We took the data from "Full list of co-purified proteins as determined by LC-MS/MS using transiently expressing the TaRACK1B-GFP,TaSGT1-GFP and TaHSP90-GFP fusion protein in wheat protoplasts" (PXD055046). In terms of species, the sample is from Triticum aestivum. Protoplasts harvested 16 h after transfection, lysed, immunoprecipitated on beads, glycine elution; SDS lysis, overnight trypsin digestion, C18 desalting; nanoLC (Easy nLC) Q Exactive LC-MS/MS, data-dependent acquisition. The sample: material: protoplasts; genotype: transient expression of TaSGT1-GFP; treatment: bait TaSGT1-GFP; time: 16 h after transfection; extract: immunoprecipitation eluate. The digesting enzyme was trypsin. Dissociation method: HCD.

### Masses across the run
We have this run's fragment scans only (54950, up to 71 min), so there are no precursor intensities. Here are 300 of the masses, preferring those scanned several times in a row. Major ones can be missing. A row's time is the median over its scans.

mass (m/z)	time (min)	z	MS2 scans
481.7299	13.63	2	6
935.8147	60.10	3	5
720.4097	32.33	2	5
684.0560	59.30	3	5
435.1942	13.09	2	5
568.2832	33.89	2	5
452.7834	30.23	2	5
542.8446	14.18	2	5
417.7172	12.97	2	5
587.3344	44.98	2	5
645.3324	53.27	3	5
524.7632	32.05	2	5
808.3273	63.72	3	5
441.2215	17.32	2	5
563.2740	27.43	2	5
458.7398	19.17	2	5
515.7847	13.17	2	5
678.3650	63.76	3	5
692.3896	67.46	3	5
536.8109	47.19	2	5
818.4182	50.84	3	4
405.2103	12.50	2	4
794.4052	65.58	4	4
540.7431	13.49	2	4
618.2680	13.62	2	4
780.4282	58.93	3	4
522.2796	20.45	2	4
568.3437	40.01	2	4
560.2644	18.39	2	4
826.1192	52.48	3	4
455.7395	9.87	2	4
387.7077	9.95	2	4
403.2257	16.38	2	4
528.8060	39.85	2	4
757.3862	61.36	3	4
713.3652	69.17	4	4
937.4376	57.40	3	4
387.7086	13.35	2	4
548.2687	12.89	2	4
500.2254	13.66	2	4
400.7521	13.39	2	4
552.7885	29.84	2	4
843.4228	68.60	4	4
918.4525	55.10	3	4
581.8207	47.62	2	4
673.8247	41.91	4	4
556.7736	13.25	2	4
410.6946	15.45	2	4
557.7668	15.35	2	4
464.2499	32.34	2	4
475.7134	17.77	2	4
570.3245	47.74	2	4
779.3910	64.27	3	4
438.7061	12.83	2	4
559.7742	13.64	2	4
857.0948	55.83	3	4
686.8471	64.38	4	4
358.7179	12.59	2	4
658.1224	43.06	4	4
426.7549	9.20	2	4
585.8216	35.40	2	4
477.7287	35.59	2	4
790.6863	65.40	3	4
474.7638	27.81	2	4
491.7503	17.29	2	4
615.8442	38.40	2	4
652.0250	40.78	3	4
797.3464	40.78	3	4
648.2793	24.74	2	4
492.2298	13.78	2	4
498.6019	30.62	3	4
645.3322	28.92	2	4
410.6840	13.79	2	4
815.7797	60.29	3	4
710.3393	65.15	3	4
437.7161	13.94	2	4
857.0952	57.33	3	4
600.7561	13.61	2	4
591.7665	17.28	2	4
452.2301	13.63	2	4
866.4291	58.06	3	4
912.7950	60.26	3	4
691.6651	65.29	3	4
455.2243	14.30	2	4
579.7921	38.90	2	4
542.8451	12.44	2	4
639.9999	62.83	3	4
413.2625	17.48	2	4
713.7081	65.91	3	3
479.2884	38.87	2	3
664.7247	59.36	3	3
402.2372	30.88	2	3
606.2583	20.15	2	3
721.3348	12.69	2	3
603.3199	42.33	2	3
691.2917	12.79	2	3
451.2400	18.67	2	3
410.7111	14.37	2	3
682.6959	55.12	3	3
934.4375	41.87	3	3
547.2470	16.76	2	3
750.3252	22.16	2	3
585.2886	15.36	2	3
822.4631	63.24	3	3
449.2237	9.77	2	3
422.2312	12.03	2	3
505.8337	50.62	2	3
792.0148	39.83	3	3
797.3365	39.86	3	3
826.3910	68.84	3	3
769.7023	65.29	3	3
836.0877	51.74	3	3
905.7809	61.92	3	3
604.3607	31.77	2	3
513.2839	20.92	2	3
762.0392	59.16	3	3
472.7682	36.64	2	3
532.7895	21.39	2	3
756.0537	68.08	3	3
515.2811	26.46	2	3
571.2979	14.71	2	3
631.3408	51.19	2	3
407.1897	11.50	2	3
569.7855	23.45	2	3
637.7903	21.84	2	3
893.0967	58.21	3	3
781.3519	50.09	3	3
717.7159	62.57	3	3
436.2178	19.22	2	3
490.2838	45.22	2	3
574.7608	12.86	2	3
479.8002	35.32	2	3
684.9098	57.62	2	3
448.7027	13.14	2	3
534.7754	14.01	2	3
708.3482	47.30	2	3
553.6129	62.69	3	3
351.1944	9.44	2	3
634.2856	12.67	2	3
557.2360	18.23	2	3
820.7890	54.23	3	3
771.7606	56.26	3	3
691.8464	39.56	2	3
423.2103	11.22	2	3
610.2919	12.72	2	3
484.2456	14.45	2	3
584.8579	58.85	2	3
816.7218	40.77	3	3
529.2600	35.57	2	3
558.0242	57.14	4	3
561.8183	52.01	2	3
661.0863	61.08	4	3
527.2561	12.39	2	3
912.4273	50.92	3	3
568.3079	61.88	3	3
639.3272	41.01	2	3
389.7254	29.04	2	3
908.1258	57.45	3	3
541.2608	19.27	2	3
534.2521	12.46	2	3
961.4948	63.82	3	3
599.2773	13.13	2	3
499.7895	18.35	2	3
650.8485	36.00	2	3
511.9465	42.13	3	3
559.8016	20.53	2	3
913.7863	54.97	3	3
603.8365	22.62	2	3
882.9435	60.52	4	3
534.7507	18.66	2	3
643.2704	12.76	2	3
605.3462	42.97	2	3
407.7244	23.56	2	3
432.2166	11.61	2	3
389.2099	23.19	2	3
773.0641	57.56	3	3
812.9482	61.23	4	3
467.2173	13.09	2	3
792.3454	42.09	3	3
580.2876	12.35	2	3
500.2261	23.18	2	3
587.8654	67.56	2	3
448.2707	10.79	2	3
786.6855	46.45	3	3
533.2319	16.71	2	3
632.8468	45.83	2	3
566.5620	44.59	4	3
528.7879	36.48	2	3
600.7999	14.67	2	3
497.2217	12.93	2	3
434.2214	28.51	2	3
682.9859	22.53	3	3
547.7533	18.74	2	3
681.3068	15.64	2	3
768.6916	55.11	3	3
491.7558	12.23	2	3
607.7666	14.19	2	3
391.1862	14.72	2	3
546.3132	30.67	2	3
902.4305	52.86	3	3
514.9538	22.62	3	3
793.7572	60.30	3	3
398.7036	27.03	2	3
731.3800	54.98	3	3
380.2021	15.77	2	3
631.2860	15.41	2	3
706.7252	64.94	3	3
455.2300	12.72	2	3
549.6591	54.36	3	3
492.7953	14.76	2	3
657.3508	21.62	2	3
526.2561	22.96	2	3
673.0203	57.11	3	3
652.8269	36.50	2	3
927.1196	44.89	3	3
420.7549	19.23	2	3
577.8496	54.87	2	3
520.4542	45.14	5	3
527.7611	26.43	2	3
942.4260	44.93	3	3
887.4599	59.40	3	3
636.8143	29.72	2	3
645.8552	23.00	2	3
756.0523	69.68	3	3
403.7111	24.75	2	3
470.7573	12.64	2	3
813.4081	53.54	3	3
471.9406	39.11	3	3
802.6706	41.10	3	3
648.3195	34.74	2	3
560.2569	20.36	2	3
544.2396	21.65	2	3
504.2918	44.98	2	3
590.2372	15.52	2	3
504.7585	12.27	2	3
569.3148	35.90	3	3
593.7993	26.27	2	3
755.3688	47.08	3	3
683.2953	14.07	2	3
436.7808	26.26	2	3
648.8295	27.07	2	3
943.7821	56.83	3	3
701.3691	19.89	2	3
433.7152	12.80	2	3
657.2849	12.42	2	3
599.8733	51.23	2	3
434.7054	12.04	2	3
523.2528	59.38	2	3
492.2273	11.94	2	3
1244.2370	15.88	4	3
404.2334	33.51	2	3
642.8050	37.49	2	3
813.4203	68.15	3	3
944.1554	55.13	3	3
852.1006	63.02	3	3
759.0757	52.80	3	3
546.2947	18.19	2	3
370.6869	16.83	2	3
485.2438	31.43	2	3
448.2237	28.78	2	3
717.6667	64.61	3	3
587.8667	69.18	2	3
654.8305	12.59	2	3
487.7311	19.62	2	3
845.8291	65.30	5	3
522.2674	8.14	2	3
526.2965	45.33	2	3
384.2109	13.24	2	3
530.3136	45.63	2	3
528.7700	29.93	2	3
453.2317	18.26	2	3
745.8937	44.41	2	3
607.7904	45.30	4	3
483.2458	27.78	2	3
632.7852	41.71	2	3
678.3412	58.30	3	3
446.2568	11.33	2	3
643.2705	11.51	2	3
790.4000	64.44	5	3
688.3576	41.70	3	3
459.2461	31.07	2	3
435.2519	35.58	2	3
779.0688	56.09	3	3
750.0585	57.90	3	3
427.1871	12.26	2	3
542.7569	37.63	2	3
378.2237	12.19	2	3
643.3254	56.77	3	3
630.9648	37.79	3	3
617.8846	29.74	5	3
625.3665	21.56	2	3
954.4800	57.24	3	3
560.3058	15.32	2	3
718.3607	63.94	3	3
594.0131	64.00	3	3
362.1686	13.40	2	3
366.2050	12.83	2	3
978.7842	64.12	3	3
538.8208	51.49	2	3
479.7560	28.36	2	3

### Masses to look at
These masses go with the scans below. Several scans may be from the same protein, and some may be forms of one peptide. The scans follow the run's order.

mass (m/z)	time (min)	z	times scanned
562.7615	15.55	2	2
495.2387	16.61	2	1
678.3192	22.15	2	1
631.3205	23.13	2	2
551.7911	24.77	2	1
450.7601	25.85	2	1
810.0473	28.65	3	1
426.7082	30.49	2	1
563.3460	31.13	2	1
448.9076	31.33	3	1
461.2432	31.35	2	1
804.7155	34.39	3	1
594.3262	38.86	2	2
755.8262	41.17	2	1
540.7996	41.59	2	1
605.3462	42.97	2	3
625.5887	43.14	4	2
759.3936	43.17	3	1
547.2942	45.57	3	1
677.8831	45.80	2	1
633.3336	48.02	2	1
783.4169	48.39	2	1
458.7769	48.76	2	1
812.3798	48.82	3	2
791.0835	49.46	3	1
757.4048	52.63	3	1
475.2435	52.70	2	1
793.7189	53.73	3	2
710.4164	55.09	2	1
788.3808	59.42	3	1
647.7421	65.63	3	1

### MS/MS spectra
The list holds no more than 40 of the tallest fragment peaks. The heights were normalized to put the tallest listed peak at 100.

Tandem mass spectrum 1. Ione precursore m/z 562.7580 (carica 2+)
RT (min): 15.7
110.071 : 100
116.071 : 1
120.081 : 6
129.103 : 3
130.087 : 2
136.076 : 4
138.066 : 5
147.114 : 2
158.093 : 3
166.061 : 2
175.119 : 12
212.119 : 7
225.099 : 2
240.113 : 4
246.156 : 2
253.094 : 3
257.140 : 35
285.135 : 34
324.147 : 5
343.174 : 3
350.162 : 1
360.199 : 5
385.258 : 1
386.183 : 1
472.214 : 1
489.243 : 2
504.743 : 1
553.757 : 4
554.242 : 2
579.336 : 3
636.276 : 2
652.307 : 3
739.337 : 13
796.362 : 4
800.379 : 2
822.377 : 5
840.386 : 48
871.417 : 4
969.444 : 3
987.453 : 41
Peak identities:
175.119 y1+
246.156 y2+
360.199 y3+
489.243 y4+
652.307 y5+
739.337 y6+
840.386 y7+
987.453 y8+
285.135 b2+
386.183 b3+
636.276 b5+
158.093 y1-NH3+
343.174 y3-NH3+
472.214 y4-NH3+
822.377 y7-H2O+
969.444 y8-H2O+
257.140 a2+
553.757 prec-H2O++
554.242 prec-NH3++
110.071 H immonium
120.081 F immonium
136.076 Y immonium
Shortlist:
* HFTSYENAR 0.99
Protein: Small ribosomal subunit protein uS19c (rps19-A, P60577)

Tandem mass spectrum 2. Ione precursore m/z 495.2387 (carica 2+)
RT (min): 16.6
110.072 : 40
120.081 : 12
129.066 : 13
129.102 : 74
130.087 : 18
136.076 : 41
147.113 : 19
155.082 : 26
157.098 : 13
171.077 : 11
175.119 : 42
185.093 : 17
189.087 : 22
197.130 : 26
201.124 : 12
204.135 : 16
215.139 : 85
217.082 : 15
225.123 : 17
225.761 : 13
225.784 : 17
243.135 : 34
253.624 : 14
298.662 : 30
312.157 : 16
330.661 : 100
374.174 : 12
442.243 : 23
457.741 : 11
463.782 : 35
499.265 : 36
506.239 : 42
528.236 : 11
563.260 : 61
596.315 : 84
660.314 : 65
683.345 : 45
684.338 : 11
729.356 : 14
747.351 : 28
Peak identities:
175.119 y1+
506.239 y4+
253.624 y4++
563.260 y5+
660.314 y6+
330.661 y6++
747.351 y7+
374.174 y7++
243.135 b2+
442.243 y4-CH4SO+
499.265 y5-CH4SO+
596.315 y6-CH4SO+
298.662 y6-CH4SO++
683.345 y7-CH4SO+
225.123 b2-H2O+
312.157 b3-H2O+
215.139 a2+
155.082 internal PG
157.098 internal SP-CO
185.093 internal SP
201.124 internal LS
Shortlist:
* ELSPGPSM(+15.99)R 0.85
Protein: RRM domain-containing protein (CFC21_006079, A0A9R0G495)

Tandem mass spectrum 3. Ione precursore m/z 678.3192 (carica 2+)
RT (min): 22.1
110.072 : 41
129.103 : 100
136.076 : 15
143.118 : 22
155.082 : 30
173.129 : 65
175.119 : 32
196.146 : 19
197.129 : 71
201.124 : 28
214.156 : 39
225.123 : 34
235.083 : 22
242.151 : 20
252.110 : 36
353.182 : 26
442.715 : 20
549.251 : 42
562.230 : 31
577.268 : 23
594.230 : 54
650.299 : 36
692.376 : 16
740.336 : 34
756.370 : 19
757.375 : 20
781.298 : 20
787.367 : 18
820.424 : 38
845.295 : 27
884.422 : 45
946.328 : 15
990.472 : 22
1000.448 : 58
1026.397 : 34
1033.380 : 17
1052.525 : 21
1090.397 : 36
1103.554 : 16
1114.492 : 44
Peak identities:
175.119 y1+
577.268 y6+
740.336 y7+
1000.448 y9+
1114.492 y10+
242.151 b2+
225.123 b2-NH3+
214.156 a2+
136.076 Y immonium
Shortlist:
* QINPYYSGNSGR 0.90
Protein: RRM domain-containing protein (CFC21_006079, A0A9R0G495)

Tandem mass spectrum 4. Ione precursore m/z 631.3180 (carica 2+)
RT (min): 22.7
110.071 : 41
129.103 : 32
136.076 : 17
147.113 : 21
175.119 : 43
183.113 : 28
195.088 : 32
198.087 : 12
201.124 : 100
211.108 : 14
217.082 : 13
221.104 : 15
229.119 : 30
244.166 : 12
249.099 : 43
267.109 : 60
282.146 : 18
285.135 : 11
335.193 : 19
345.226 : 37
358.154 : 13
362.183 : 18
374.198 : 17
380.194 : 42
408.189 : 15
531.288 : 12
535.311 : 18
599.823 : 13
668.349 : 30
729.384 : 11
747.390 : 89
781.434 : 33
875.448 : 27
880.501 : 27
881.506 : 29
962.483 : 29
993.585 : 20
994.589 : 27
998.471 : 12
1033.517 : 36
Peak identities:
147.113 y1+
335.193 y3+
535.311 y5+
747.390 y7+
374.198 y7++
875.448 y9+
962.483 y10+
1033.517 y11+
229.119 b2+
129.103 y1-H2O+
729.384 y7-H2O+
211.108 b2-H2O+
282.146 b3-H2O+
201.124 a2+
Shortlist:
* EVASGAPDSLTSK 0.99
Protein: 60S ribosomal protein L27 (CFC21_100449, A0A9R1M1H3)

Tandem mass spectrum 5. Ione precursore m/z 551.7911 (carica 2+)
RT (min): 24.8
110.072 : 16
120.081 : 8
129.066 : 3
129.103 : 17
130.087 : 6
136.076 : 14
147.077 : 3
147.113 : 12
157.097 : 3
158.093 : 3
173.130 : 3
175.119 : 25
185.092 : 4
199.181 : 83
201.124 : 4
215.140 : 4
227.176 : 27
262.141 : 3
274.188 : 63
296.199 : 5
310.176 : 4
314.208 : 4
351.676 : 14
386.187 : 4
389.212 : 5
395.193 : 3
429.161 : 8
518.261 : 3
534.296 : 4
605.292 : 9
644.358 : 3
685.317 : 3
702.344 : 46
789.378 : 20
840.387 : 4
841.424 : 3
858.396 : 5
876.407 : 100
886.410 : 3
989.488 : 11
Peak identities:
175.119 y1+
274.188 y2+
389.212 y3+
518.261 y4+
605.292 y5+
702.344 y6+
351.676 y6++
789.378 y7+
395.193 y7++
876.407 y8+
989.488 y9+
227.176 b2+
314.208 b3+
158.093 y1-NH3+
685.317 y6-NH3+
386.187 y7-H2O++
858.396 y8-H2O+
296.199 b3-H2O+
199.181 a2+
157.097 internal SP-CO
173.130 internal LS-CO
185.092 internal SP
201.124 internal LS
429.161 internal PSED
Shortlist:
* LLSSPSEDVR 0.99
Protein: Importin subunit alpha (LOC123180572, W5AA91)

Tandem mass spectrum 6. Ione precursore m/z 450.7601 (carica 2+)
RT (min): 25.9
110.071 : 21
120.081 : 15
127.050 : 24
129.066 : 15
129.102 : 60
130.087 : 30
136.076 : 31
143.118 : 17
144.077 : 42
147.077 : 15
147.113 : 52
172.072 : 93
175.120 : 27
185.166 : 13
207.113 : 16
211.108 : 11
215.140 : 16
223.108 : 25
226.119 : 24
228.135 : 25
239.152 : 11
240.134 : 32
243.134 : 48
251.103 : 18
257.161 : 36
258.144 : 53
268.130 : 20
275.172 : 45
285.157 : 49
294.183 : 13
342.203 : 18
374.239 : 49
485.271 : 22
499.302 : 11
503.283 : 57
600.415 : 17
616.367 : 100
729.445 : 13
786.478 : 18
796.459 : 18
Peak identities:
147.113 y1+
275.172 y2+
374.239 y3+
503.283 y4+
616.367 y5+
729.445 y6+
786.478 y7+
172.072 b2+
285.157 b3+
129.102 y1-H2O+
130.087 y1-NH3+
258.144 y2-NH3+
485.271 y4-H2O+
268.130 b3-NH3+
144.077 a2+
257.161 a3+
215.140 internal LE-CO
228.135 internal VQ
243.134 internal LE
342.203 internal LEV
Shortlist:
* NGLLEVQK 0.99
Protein: Glucose-6-phosphate isomerase (CFC21_072000, A0A9R1KTM5)

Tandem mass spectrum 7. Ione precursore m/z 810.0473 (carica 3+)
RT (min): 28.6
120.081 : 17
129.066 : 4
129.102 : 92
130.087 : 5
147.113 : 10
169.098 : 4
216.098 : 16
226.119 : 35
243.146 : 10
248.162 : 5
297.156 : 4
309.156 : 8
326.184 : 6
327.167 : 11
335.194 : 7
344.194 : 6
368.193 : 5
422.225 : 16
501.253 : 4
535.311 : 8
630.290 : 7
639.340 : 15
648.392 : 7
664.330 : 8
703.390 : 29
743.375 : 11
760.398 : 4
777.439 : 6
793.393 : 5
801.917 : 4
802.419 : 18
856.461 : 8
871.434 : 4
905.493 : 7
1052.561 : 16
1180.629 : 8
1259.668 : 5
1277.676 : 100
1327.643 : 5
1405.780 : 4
Peak identities:
147.113 y1+
1327.643 y12+
664.330 y12++
871.434 y18++
129.102 y1-H2O+
130.087 y1-NH3+
120.081 F immonium
Shortlist:
* DGFPAGAASAAGGAPQM(+15.99)GHSSALQQK 0.60
Protein: Importin subunit alpha (LOC123180572, W5AA91), if the peptide is right

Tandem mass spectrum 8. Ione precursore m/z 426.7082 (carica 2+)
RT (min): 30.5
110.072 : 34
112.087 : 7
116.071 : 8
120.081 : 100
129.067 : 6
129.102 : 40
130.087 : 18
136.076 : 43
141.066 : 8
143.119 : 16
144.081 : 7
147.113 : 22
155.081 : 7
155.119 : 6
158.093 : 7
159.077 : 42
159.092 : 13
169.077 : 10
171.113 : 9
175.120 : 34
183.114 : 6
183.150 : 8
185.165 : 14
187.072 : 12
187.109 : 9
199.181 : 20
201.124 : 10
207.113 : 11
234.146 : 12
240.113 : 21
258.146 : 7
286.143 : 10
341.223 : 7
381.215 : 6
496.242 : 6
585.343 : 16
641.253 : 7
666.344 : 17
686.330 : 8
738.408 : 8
Peak identities:
147.113 y1+
234.146 y2+
381.215 y3+
496.242 y4+
666.344 y6+
187.072 b2+
129.102 y1-H2O+
130.087 y1-NH3+
240.113 y4-NH3++
159.077 a2+
286.143 internal GLD
120.081 F immonium
Shortlist:
* DAGLDFSK 0.99
Protein: Glucose-6-phosphate isomerase (CFC21_072000, A0A9R1KTM5)

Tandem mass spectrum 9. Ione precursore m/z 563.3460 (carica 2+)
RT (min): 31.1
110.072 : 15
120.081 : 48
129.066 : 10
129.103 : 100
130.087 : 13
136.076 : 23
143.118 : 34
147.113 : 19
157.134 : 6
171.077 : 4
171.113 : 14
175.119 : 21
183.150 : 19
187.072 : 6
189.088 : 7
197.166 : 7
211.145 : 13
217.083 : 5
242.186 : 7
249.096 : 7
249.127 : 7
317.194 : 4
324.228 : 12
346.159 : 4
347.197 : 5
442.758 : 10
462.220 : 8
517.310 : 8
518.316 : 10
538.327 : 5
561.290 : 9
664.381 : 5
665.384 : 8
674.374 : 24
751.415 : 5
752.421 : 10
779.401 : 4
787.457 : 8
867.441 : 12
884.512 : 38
Peak identities:
147.113 y1+
347.197 y3+
462.220 y4+
561.290 y5+
674.374 y6+
787.457 y7+
884.512 y8+
442.758 y8++
242.186 b2+
129.103 y1-H2O+
130.087 y1-NH3+
324.228 b6-NH3++
538.327 internal PILVD
Shortlist:
* KIPILVDAEK 0.99
Protein: Carbohydrate kinase PfkB domain-containing protein (CFC21_108729, A0A9R1MIU2)
Probable co-eluting peptide: AGEDSFSLAAR (2+, m/z 562.27): b2+ 129.066, y1+ 175.119, y3+ 317.194, y5+ 517.310, y6+ 664.381, y7+ 751.415

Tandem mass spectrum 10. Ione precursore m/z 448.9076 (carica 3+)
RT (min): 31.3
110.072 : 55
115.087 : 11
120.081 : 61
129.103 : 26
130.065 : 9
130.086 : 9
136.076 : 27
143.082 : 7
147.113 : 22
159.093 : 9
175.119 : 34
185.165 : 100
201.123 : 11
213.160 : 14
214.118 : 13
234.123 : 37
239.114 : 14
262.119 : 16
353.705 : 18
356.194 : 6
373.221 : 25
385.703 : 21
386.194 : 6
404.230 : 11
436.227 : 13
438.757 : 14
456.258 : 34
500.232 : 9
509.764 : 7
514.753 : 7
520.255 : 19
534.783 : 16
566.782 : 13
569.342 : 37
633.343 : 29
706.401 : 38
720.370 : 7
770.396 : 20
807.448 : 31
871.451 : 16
Peak identities:
175.119 y1+
373.221 y3+
520.255 y4+
633.343 y5+
770.396 y6+
385.703 y6++
871.451 y7+
436.227 y7++
509.764 y8++
566.782 y9++
213.160 b2+
356.194 y3-NH3+
569.342 y5-CH4SO+
706.401 y6-CH4SO+
353.705 y6-CH4SO++
534.783 y9-CH4SO++
456.258 b4-H2O+
807.448 b7-H2O+
404.230 b7-H2O++
185.165 a2+
214.118 internal VN
234.123 internal NF-CO
239.114 internal TH
262.119 internal NF
110.072 H immonium
120.081 F immonium
Shortlist:
* LVNFTHLM(+15.99)PTR 0.70
* LVNFTHIM(+15.99)PTR 0.30
Protein: 60S ribosomal protein L27 (CFC21_100449, A0A9R1M1H3)

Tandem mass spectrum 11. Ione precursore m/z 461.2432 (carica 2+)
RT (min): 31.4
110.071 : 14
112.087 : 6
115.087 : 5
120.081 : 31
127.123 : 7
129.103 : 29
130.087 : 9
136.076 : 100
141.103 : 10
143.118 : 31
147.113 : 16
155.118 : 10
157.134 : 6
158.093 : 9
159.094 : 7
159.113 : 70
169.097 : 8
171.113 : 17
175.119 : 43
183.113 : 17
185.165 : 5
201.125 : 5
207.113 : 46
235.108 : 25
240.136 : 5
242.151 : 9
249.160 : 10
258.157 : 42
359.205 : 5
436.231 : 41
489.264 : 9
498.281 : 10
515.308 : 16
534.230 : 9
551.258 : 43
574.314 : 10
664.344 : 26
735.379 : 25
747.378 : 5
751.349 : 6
Peak identities: nothing assigned
Shortlist: not identified

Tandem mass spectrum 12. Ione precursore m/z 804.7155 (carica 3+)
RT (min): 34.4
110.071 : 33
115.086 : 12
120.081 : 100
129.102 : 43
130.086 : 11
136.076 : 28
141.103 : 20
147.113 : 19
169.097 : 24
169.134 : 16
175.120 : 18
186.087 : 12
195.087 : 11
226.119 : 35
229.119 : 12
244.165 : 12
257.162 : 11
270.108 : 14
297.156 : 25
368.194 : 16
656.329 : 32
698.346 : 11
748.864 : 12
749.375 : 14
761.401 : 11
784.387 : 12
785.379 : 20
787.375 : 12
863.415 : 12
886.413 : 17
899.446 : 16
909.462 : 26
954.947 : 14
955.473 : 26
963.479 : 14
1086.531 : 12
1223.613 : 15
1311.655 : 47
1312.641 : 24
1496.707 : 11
Peak identities:
147.113 y1+
761.401 y7+
1086.531 y10+
1311.655 y12+
656.329 y12++
1496.707 y15+
748.864 y15++
784.387 y16++
863.415 y18++
698.346 y23+++
129.102 y1-H2O+
130.086 y1-NH3+
257.162 y2-H2O+
186.087 internal AGG
226.119 internal PAG
297.156 internal APQ
368.194 internal PAGAA
110.071 H immonium
120.081 F immonium
Shortlist:
* DGFPAGAASAAGGAPQMGHSSALQQK 0.90
Protein: Importin subunit alpha (LOC123180572, W5AA91)

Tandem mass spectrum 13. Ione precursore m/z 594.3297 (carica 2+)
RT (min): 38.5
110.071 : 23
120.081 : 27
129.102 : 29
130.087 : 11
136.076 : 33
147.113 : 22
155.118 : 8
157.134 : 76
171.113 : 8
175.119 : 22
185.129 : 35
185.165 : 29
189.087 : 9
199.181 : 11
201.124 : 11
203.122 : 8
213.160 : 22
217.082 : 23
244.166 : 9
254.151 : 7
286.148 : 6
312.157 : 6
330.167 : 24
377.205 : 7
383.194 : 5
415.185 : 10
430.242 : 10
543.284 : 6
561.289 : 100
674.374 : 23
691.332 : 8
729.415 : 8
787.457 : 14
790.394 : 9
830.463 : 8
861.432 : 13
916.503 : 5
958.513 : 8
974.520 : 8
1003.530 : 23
Peak identities:
147.113 y1+
377.205 y3+
561.289 y5+
674.374 y6+
787.457 y7+
916.503 y8+
1003.530 y9+
185.129 b2+
129.102 y1-H2O+
130.087 y1-NH3+
543.284 y5-H2O+
254.151 b3-H2O+
383.194 b4-H2O+
157.134 a2+
244.166 a3+
189.087 internal ST
201.124 internal LS
217.082 internal SE
312.157 internal LSE-H2O
330.167 internal LSE
415.185 internal PSTE
Shortlist:
* ALSELIPSTEK 0.99
Protein: WPP domain-containing protein (A0A3B6EM97)

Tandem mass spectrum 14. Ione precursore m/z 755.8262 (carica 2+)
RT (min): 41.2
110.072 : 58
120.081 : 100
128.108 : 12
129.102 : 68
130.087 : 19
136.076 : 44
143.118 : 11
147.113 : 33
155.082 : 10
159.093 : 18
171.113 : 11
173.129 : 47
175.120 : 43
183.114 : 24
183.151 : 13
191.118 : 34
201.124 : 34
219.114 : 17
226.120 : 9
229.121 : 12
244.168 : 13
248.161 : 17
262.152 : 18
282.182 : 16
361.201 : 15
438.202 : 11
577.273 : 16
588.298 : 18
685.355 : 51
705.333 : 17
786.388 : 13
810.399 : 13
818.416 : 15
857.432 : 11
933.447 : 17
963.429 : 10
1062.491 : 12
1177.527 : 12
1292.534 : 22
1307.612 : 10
Peak identities:
175.120 y1+
361.201 y2+
577.273 y4+
705.333 y5+
818.416 y6+
933.447 y7+
1062.491 y8+
1177.527 y9+
1292.534 y10+
219.114 b2+
191.118 a2+
120.081 F immonium
159.093 W immonium
Shortlist:
* FADDEDLQSEWR 0.99
Protein: Alpha-1,4 glucan phosphorylase (Pho1, A0A3B6LS68)

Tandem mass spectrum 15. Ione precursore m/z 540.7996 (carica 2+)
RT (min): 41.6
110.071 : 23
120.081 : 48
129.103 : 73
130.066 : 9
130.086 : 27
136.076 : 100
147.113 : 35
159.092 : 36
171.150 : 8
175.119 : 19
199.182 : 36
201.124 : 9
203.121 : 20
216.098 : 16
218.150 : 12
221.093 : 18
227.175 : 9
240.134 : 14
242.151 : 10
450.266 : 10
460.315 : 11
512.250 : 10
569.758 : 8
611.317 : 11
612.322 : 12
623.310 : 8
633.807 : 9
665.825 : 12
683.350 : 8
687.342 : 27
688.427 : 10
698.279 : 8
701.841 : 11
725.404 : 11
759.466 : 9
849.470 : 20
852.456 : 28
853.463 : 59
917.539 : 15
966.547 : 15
Peak identities:
147.113 y1+
460.315 y4+
688.427 y6+
759.466 y7+
917.539 y9+
221.093 b2+
129.103 y1-H2O+
130.086 y1-NH3+
450.266 y9-H2O++
136.076 Y immonium
Shortlist:
* YGTADISLLK 0.99
Protein: Alpha-1,4 glucan phosphorylase (Pho1, A0A3B6LS68)

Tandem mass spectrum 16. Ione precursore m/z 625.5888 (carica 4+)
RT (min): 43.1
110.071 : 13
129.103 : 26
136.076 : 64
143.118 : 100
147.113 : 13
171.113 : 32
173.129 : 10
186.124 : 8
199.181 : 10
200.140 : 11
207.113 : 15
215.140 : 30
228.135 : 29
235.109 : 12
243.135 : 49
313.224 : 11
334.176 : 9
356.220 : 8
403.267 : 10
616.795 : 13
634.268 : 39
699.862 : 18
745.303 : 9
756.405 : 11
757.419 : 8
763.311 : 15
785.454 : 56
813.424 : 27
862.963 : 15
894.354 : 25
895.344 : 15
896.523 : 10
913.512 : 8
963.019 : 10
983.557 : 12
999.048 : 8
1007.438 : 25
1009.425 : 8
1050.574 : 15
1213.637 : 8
Peak identities:
147.113 y1+
403.267 y4+
785.454 y8+
913.512 y9+
1050.574 y10+
1213.637 y11+
699.862 y13++
756.405 y14++
813.424 y15++
862.963 y16++
963.019 y18++
171.113 b2+
228.135 b3+
129.103 y1-H2O+
757.419 b8-H2O+
143.118 a2+
200.140 a3+
186.124 internal GK
207.113 internal YA-CO
235.109 internal YA
334.176 internal GIY
110.071 H immonium
136.076 Y immonium
Shortlist:
* AVGIYASLVNINAYHQPGVEAGKK 0.99
Protein: Glucose-6-phosphate isomerase (CFC21_072000, A0A9R1KTM5)

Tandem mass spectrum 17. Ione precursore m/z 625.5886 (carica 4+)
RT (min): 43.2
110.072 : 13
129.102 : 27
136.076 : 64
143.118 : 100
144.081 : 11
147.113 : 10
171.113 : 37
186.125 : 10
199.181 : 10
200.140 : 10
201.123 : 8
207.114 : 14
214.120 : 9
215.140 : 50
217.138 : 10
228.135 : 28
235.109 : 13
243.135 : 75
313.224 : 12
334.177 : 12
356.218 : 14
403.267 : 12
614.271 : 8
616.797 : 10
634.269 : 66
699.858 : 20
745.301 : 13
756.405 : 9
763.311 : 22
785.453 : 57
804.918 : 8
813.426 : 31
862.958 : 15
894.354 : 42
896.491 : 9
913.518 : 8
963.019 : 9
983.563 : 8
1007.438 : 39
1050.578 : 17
The same precursor as scan 16 and at about the same time. Recurring here: that scan's y8+, y9+, y10+, y13++, y14++, y15++, y16++ and y18++.
Peak identities:
147.113 y1+
403.267 y4+
785.453 y8+
913.518 y9+
1050.578 y10+
699.858 y13++
756.405 y14++
813.426 y15++
862.958 y16++
963.019 y18++
171.113 b2+
228.135 b3+
129.102 y1-H2O+
896.491 y9-NH3+
804.918 y15-NH3++
143.118 a2+
200.140 a3+
186.125 internal GK
201.123 internal SL
207.114 internal YA-CO
214.120 internal VN
235.109 internal YA
334.177 internal GIY
110.072 H immonium
136.076 Y immonium
Shortlist:
* AVGIYASLVNINAYHQPGVEAGKK 0.99
Protein: Glucose-6-phosphate isomerase (CFC21_072000, A0A9R1KTM5)

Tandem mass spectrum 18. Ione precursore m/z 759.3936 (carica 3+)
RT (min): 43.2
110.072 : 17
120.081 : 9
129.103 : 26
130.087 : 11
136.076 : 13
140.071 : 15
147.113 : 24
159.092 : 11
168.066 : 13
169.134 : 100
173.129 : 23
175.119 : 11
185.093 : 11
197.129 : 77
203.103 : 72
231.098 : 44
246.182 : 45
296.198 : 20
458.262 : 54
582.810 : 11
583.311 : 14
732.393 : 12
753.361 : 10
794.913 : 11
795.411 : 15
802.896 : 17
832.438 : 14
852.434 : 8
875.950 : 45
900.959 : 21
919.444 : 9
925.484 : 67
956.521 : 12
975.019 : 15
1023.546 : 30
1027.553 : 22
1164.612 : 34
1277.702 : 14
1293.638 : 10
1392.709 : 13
Peak identities:
147.113 y1+
246.182 y2+
458.262 y4+
956.521 y8+
1027.553 y9+
1164.612 y10+
582.810 y10++
1277.702 y11+
732.393 y12++
832.438 y14++
875.950 y15++
925.484 y16++
975.019 y17++
1023.546 y18++
231.098 b2+
129.103 y1-H2O+
130.087 y1-NH3+
900.959 b16-H2O++
203.103 a2+
169.134 internal PV-CO
197.129 internal PV
296.198 internal PVV
583.311 internal PVVSAE
110.072 H immonium
159.092 W immonium
Shortlist:
* TEPVVSAEWLHANLRDPDVK 0.99
Protein: Sulfurtransferase (CFC21_076017, A0A9R1HR74)

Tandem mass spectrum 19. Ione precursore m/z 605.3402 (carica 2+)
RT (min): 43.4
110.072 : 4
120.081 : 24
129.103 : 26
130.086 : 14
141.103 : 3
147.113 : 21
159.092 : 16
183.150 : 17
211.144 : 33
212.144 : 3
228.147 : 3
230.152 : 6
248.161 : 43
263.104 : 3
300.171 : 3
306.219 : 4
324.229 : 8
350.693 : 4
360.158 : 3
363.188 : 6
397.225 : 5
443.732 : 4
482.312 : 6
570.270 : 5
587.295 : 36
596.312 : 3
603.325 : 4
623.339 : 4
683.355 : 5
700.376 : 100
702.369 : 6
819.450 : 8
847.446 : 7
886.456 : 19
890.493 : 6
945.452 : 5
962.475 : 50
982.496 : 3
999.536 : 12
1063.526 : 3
Peak identities:
603.325 y6+
700.376 y7+
350.693 y7++
886.456 y8+
443.732 y8++
999.536 y9+
211.144 b2+
324.229 b3+
228.147 y2-H2O+
300.171 y3-NH3+
683.355 y7-NH3+
306.219 b3-H2O+
183.150 a2+
397.225 internal PLW
159.092 W immonium
Shortlist:
* LPLWPSAQAAR 0.90
Protein: fructokinase (CFC21_103311, A0A9R1M7I2)

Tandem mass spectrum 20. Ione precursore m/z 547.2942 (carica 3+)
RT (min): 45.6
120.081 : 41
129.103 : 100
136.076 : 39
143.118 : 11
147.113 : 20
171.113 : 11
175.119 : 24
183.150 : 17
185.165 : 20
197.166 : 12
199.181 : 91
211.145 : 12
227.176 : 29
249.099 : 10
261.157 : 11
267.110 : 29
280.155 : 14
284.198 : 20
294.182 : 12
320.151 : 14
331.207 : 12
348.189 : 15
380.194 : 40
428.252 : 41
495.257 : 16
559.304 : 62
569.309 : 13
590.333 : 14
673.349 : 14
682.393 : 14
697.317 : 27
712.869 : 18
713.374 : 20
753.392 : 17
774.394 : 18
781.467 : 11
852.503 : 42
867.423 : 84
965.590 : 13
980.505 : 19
Peak identities:
175.119 y1+
331.207 y3+
559.304 y5+
280.155 y5++
673.349 y6+
774.394 y7+
267.110 b2+
380.194 b3+
590.333 b5+
753.392 b6+
249.099 b2-H2O+
136.076 Y immonium
Shortlist:
* EHIPIYITNPMVGR 0.99
Protein: Small ribosomal subunit protein uS19c (rps19-A, P60577)

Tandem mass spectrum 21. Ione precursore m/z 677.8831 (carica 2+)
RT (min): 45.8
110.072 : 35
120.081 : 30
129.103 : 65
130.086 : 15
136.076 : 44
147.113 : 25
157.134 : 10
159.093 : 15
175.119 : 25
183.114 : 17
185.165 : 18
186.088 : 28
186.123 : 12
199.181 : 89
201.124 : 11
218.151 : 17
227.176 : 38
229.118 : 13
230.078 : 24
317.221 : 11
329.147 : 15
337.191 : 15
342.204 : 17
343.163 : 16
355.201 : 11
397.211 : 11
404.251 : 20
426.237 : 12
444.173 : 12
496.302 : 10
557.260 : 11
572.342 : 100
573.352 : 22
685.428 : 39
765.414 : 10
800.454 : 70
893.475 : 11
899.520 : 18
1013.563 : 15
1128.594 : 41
Peak identities:
147.113 y1+
218.151 y2+
317.221 y3+
404.251 y4+
572.342 y6+
685.428 y7+
800.454 y8+
899.520 y9+
1013.563 y10+
1128.594 y11+
227.176 b2+
342.204 b3+
129.103 y1-H2O+
130.086 y1-NH3+
201.124 y2-NH3+
765.414 b7-H2O+
199.181 a2+
229.118 internal LD
230.078 internal DN
329.147 internal DNV
343.163 internal LDN
355.201 internal PASV
397.211 internal DLPA
426.237 internal PASVA
444.173 internal DNVD
Shortlist:
* ILDNVDLPASVAK 0.99
Protein: Alpha-1,4 glucan phosphorylase (Pho1, A0A3B6LS68)

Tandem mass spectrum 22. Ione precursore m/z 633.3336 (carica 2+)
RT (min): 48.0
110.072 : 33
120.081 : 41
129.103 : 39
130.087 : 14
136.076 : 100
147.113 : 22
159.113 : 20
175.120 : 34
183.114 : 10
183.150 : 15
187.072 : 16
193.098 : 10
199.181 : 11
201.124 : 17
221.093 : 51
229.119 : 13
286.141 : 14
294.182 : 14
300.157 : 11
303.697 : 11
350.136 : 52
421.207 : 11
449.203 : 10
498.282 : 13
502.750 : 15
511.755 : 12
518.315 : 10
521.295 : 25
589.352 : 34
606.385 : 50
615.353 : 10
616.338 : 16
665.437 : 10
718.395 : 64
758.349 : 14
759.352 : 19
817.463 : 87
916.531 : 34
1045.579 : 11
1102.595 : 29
Peak identities:
175.120 y1+
518.315 y4+
589.352 y5+
718.395 y6+
817.463 y7+
916.531 y8+
1045.579 y9+
1102.595 y10+
221.093 b2+
350.136 b3+
449.203 b4+
193.098 a2+
421.207 a4+
187.072 internal GE
201.124 internal EV-CO
229.119 internal EV
286.141 internal GEV
300.157 internal VEA
136.076 Y immonium
Shortlist:
* YGEVVEAVIMR 0.99
Protein: RRM domain-containing protein (CFC21_006079, A0A9R0G495)

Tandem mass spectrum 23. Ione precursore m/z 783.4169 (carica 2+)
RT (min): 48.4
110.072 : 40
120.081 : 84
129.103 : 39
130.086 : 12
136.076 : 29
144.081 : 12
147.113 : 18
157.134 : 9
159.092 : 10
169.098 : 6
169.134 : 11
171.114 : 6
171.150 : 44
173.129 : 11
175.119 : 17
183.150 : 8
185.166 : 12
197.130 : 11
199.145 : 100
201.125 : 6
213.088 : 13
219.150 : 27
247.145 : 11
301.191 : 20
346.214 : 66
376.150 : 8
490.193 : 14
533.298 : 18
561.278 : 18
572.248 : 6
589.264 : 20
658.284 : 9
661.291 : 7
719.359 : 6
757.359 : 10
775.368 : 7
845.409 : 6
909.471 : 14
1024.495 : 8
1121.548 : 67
Peak identities:
147.113 y1+
533.298 y5+
909.471 y8+
1024.495 y9+
1121.548 y10+
561.278 y10++
199.145 b2+
346.214 b3+
129.103 y1-H2O+
130.086 y1-NH3+
171.150 a2+
169.134 internal VP-CO
171.114 internal VA
197.130 internal VP
213.088 internal PD
219.150 internal VF-CO
247.145 internal VF
376.150 internal PDY
490.193 internal PDYN
589.264 internal PDYNV
120.081 F immonium
136.076 Y immonium
Shortlist:
* VVFVPDYNVSVAEK 0.99
Protein: Alpha-1,4 glucan phosphorylase (Pho1, A0A3B6LS68)

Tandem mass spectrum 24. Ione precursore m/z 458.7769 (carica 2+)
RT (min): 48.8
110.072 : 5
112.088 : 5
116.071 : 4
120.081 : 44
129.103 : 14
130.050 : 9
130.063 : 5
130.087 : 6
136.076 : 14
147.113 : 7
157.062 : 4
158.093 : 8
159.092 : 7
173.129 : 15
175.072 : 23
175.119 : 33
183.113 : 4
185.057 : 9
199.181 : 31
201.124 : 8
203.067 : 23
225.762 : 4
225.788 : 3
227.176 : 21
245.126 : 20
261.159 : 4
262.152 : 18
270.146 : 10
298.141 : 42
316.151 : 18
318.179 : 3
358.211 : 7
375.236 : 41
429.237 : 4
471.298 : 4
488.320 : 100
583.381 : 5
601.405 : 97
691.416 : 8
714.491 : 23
Peak identities:
175.119 y1+
262.152 y2+
375.236 y3+
488.320 y4+
601.405 y5+
714.491 y6+
203.067 b2+
316.151 b3+
429.237 b4+
158.093 y1-NH3+
245.126 y2-NH3+
358.211 y3-NH3+
471.298 y4-NH3+
185.057 b2-H2O+
298.141 b3-H2O+
175.072 a2+
173.129 internal SL-CO
183.113 internal SL-H2O
199.181 internal LL-CO
201.124 internal SL
227.176 internal LL
112.088 R-NH3 immonium
Shortlist:
* DSLLLLSR 0.99
Protein: Glucose-6-phosphate isomerase (CFC21_072000, A0A9R1KTM5)

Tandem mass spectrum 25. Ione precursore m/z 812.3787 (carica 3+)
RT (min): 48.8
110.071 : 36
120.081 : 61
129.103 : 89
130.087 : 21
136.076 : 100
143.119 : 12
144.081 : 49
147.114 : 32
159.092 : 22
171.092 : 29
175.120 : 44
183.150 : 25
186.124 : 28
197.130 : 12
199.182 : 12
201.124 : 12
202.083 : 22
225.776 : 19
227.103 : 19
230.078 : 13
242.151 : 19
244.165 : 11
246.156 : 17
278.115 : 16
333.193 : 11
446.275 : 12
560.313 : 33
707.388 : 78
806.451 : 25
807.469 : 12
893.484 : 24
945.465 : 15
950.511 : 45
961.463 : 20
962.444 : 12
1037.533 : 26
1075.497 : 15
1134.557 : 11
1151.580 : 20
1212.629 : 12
Peak identities:
175.120 y1+
246.156 y2+
446.275 y4+
560.313 y5+
707.388 y6+
806.451 y7+
893.484 y8+
950.511 y9+
1037.533 y10+
1151.580 y11+
278.115 b2+
1134.557 y11-NH3+
201.124 internal IS
202.083 internal NS
230.078 internal ND
120.081 F immonium
136.076 Y immonium
Shortlist:
* YNSNISYGGVNDNSGSVFNSLAR 0.99
Protein: RRM domain-containing protein (CFC21_006079, A0A9R0G495)

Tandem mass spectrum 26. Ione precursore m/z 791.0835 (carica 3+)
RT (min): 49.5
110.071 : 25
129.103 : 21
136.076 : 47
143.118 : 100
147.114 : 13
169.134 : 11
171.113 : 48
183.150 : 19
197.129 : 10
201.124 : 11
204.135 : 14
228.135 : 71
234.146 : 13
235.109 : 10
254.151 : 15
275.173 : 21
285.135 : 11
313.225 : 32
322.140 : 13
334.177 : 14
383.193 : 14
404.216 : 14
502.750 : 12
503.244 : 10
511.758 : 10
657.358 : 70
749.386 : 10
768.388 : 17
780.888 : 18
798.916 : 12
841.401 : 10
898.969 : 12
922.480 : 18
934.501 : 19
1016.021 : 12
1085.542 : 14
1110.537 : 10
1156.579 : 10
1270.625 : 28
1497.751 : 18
Relative to scan 17, this peptide measures about 128.10 Da lighter. Recurring here: that scan's b2+, b3+ and y1+. Moved by the same mass, divided by the ion's charge: that scan's y4+ to 275.173 (y3+ here), y8+ to 657.358 (y7+ here), y10+ to 922.480 (y9+ here), y15++ to 749.386 (y14++ here), y16++ to 798.916 (y15++ here).
Peak identities:
147.114 y1+
204.135 y2+
275.173 y3+
404.216 y4+
657.358 y7+
922.480 y9+
1085.542 y10+
1156.579 y11+
1270.625 y12+
1497.751 y14+
749.386 y14++
798.916 y15++
898.969 y17++
1016.021 y19++
171.113 b2+
228.135 b3+
129.103 y1-H2O+
768.388 y8-NH3+
143.118 a2+
201.124 internal SL
235.109 internal YA
254.151 internal PGV
322.140 internal YAS
334.177 internal GIY
383.193 internal PGVE
110.071 H immonium
136.076 Y immonium
Shortlist:
* AVGIYASLVNINAYHQPGVEAGK 0.99
Protein: Glucose-6-phosphate isomerase (CFC21_072000, A0A9R1KTM5)

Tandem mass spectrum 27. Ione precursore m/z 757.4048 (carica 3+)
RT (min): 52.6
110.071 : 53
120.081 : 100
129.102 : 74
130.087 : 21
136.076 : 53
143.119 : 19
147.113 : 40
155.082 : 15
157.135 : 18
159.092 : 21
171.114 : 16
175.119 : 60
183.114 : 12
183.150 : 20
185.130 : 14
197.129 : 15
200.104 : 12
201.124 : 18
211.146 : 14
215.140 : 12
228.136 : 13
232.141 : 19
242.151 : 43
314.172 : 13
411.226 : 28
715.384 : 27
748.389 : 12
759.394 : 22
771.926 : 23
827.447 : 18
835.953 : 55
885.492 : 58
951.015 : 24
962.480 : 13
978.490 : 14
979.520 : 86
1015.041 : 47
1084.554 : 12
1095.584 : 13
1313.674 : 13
Peak identities:
175.119 y1+
715.384 y12++
771.926 y13++
835.953 y14++
885.492 y15++
951.015 y16++
979.520 y17++
1015.041 y18++
242.151 b3+
1084.554 y9-NH3+
827.447 y14-NH3++
143.119 internal GI-CO
157.135 internal IA-CO
171.114 internal GI
183.150 internal PL-CO
185.130 internal IA
197.129 internal TL-H2O
211.146 internal PL
215.140 internal TL
228.136 internal VQ
136.076 Y immonium
Shortlist:
* AGIAGMVQLNTLGYPLRPNER 0.90
Protein: Zinc finger protein (ZFN1, D7NXU0)

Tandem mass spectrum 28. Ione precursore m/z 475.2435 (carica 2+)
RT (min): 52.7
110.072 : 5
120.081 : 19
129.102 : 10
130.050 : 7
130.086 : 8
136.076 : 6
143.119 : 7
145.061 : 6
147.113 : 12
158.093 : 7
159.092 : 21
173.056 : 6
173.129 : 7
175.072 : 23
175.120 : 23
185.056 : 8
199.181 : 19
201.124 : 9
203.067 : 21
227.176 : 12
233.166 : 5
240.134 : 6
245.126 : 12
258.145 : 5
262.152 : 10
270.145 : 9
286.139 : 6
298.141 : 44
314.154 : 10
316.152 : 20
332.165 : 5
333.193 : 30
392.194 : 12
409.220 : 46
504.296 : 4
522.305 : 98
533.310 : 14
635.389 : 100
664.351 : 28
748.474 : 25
Peak identities:
147.113 y1+
333.193 y2+
533.310 y4+
664.351 y5+
173.056 b2+
286.139 b3+
129.102 y1-H2O+
130.086 y1-NH3+
409.220 y7-NH3++
145.061 a2+
258.145 a3+
314.154 internal IMS-H2O
332.165 internal IMS
159.092 W immonium
Shortlist:
* DGIMSIWK 0.98
Protein: fructokinase (CFC21_103311, A0A9R1M7I2)
Probable co-eluting peptide: DSLLLFSR (2+, m/z 475.77): y1+ 175.120, b2+ 203.067, y2+ 262.152, b3+ 316.152, y4+ 522.305, y5+ 635.389, y6+ 748.474

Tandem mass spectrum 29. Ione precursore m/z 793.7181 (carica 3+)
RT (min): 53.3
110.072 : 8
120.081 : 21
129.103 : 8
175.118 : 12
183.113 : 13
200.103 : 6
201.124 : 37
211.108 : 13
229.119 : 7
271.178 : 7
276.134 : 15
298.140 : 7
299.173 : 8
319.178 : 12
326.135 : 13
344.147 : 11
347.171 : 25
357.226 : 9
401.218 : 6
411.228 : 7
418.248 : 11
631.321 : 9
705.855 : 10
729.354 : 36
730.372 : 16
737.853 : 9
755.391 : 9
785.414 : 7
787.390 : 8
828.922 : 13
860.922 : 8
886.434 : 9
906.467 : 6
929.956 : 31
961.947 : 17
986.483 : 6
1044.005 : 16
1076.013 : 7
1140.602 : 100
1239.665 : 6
Peak identities:
175.118 y1+
737.853 y13++
787.390 y14++
860.922 y15++
961.947 y17++
1076.013 y19++
229.119 b2+
344.147 b3+
357.226 y3-CH4SO+
631.321 y5-H2O+
785.414 y7-CH4SO+
705.855 y13-CH4SO++
755.391 y14-CH4SO++
828.922 y15-CH4SO++
929.956 y17-CH4SO++
1044.005 y19-CH4SO++
211.108 b2-H2O+
326.135 b3-H2O+
201.124 a2+
120.081 F immonium
Shortlist:
* EVDISDFVAGRPEDEALDVM(+15.99)R 0.90
Protein: WPP domain-containing protein (A0A3B6EM97)

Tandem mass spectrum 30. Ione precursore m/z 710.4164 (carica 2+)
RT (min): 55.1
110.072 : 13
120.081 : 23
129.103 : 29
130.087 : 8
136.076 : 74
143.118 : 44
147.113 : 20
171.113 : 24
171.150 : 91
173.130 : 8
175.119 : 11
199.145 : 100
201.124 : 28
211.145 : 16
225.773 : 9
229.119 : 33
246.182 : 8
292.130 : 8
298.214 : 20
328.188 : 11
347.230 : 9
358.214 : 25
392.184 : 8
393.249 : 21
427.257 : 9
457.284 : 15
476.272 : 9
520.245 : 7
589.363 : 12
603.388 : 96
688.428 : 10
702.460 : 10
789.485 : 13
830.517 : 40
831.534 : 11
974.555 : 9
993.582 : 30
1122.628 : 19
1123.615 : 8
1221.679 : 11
Peak identities:
147.113 y1+
246.182 y2+
393.249 y3+
603.388 y5+
702.460 y6+
830.517 y8+
993.582 y9+
1122.628 y10+
199.145 b2+
298.214 b3+
427.257 b4+
129.103 y1-H2O+
130.087 y1-NH3+
171.150 a2+
143.118 internal AV-CO
171.113 internal AV
201.124 internal VE-CO
211.145 internal PI
229.119 internal VE
292.130 internal YGA
328.188 internal VVE
358.214 internal PIF
392.184 internal VEY
457.284 internal VPIF
120.081 F immonium
136.076 Y immonium
Shortlist:
* VVVEYGAVPIFVK 0.99
Protein: Importin subunit alpha (LOC123180572, W5AA91)

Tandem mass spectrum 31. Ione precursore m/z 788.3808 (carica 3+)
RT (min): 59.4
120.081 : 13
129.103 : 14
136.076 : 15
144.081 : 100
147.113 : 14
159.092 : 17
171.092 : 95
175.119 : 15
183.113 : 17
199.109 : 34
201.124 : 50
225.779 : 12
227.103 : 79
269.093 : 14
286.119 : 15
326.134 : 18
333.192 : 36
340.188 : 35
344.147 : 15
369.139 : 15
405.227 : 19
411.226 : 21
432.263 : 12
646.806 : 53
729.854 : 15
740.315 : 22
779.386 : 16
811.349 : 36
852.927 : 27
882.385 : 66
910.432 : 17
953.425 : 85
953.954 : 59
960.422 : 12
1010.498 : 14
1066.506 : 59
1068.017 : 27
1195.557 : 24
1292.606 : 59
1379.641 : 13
Against scan 29, this peptide measures about 16.01 Da lighter. Shared peaks include scan 29's b3+ and y1+. Shifted by that mass, divided by the ion's charge: that scan's y13++ to 729.854, y14++ to 779.386, y15++ to 852.927, y17++ to 953.954, y19++ to 1068.017.
Peak identities:
175.119 y1+
405.227 y3+
729.854 y13++
779.386 y14++
852.927 y15++
910.432 y16++
953.954 y17++
1010.498 y18++
1068.017 y19++
344.147 b3+
326.134 b3-H2O+
201.124 a2+
120.081 F immonium
Shortlist:
* EVDISDFVAGRPEDEALDVMR 0.90
Protein: WPP domain-containing protein (A0A3B6EM97)

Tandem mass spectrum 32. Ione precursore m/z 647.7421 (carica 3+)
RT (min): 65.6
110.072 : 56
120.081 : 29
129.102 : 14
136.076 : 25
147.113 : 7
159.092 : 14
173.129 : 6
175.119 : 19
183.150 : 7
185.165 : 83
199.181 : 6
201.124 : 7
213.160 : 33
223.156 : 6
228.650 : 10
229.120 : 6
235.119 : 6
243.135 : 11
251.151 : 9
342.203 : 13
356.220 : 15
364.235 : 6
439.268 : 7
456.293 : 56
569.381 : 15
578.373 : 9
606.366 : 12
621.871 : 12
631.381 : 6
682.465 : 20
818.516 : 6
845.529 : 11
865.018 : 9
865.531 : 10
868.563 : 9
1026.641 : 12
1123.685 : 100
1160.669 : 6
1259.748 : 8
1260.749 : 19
Peak identities:
175.119 y1+
456.293 y4+
228.650 y4++
569.381 y5+
682.465 y6+
868.563 y8+
1026.641 y10+
1123.685 y11+
1260.749 y12+
865.018 y16++
213.160 b2+
342.203 b3+
818.516 b7+
1160.669 b11+
1259.748 b12+
439.268 y4-NH3+
621.871 y12-H2O++
185.165 a2+
201.124 internal VE-CO
223.156 internal LH-CO
229.120 internal VE
235.119 internal HP
243.135 internal EL
251.151 internal LH
356.220 internal ELL
364.235 internal LLH
110.072 H immonium
Shortlist:
* LVELLLHPSASVLIPALR 0.90
Protein: Importin subunit alpha (LOC123180572, W5AA91)

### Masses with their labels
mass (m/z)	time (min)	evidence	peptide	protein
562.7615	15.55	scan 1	HFTSYENAR	rps19-A
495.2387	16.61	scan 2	ELSPGPSM(+15.99)R	RRM domain-containing protein (A0A9R0G495)
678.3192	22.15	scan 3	QINPYYSGNSGR	RRM domain-containing protein (A0A9R0G495)
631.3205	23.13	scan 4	EVASGAPDSLTSK	60S ribosomal protein L27 (A0A9R1M1H3)
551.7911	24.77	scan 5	LLSSPSEDVR	Importin subunit alpha (W5AA91)
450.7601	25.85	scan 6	NGLLEVQK	Glucose-6-phosphate isomerase (A0A9R1KTM5)
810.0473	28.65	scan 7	DGFPAGAASAAGGAPQM(+15.99)GHSSALQQK (uncertain)	Importin subunit alpha (W5AA91), if the peptide is right
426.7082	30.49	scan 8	DAGLDFSK	Glucose-6-phosphate isomerase (A0A9R1KTM5)
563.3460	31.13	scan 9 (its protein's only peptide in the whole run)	KIPILVDAEK	Carbohydrate kinase PfkB domain-containing protein (A0A9R1MIU2) (rests on one peptide)
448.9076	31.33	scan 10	LVNFTHLM(+15.99)PTR (I or L uncertain)	60S ribosomal protein L27 (A0A9R1M1H3)
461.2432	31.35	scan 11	unknown	-
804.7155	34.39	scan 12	DGFPAGAASAAGGAPQMGHSSALQQK	Importin subunit alpha (W5AA91)
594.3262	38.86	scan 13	ALSELIPSTEK	WPP domain-containing protein (A0A3B6EM97)
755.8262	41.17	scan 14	FADDEDLQSEWR	Pho1
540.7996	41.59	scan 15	YGTADISLLK	Pho1
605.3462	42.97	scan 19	LPLWPSAQAAR	fructokinase (A0A9R1M7I2)
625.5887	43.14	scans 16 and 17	AVGIYASLVNINAYHQPGVEAGKK	Glucose-6-phosphate isomerase (A0A9R1KTM5)
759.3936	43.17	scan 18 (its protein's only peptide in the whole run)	TEPVVSAEWLHANLRDPDVK	Sulfurtransferase (A0A9R1HR74) (rests on one peptide)
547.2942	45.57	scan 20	EHIPIYITNPMVGR	rps19-A
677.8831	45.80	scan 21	ILDNVDLPASVAK	Pho1
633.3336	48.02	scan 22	YGEVVEAVIMR	RRM domain-containing protein (A0A9R0G495)
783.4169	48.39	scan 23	VVFVPDYNVSVAEK	Pho1
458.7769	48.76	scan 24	DSLLLLSR	Glucose-6-phosphate isomerase (A0A9R1KTM5)
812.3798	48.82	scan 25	YNSNISYGGVNDNSGSVFNSLAR	RRM domain-containing protein (A0A9R0G495)
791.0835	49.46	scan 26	AVGIYASLVNINAYHQPGVEAGK	Glucose-6-phosphate isomerase (A0A9R1KTM5)
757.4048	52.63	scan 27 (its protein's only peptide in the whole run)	AGIAGMVQLNTLGYPLRPNER	ZFN1 (rests on one peptide)
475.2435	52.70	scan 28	DGIMSIWK	fructokinase (A0A9R1M7I2)
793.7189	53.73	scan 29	EVDISDFVAGRPEDEALDVM(+15.99)R	WPP domain-containing protein (A0A3B6EM97)
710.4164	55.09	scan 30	VVVEYGAVPIFVK	Importin subunit alpha (W5AA91)
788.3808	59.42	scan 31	EVDISDFVAGRPEDEALDVMR	WPP domain-containing protein (A0A3B6EM97)
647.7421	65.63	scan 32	LVELLLHPSASVLIPALR	Importin subunit alpha (W5AA91)

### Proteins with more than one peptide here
- Scans 1 and 20: 2 peptides of Small ribosomal subunit protein uS19c (rps19-A, P60577). These scans cover residues 55-68 and 78-86 of its 93 residues.
- Scans 2, 3, 22 and 25: 4 peptides of RRM domain-containing protein (CFC21_006079, A0A9R0G495). These scans cover residues 29-39, 185-193 and 279-313 of its 463 residues.
- Scans 4 and 10: 2 peptides of 60S ribosomal protein L27 (CFC21_100449, A0A9R1M1H3). These scans cover residues 74-84 and 93-105 of its 137 residues.
- Scans 5, 12, 30 and 32: 4 peptides of Importin subunit alpha (LOC123180572, W5AA91). These scans cover residues 51-76, 159-181 and 295-312 of its 534 residues. Scan 7 may belong here too.
- Scans 6, 8, 16, 17, 24 and 26: 5 peptides of Glucose-6-phosphate isomerase (CFC21_072000, A0A9R1KTM5). These scans cover residues 265-272, 276-283, 386-393 and 513-536 of its 620 residues.
- Scans 13, 29 and 31: 2 peptides of WPP domain-containing protein (A0A3B6EM97). These scans cover residues 186-206 and 262-272 of its 589 residues.
- Scans 14, 15, 21 and 23: 4 peptides of Alpha-1,4 glucan phosphorylase (Pho1, A0A3B6LS68). These scans cover residues 465-474, 482-494, 657-668 and 779-792 of its 971 residues.
- Scans 19 and 28: 2 peptides of fructokinase (CFC21_103311, A0A9R1M7I2). These scans cover residues 185-203 of its 337 residues.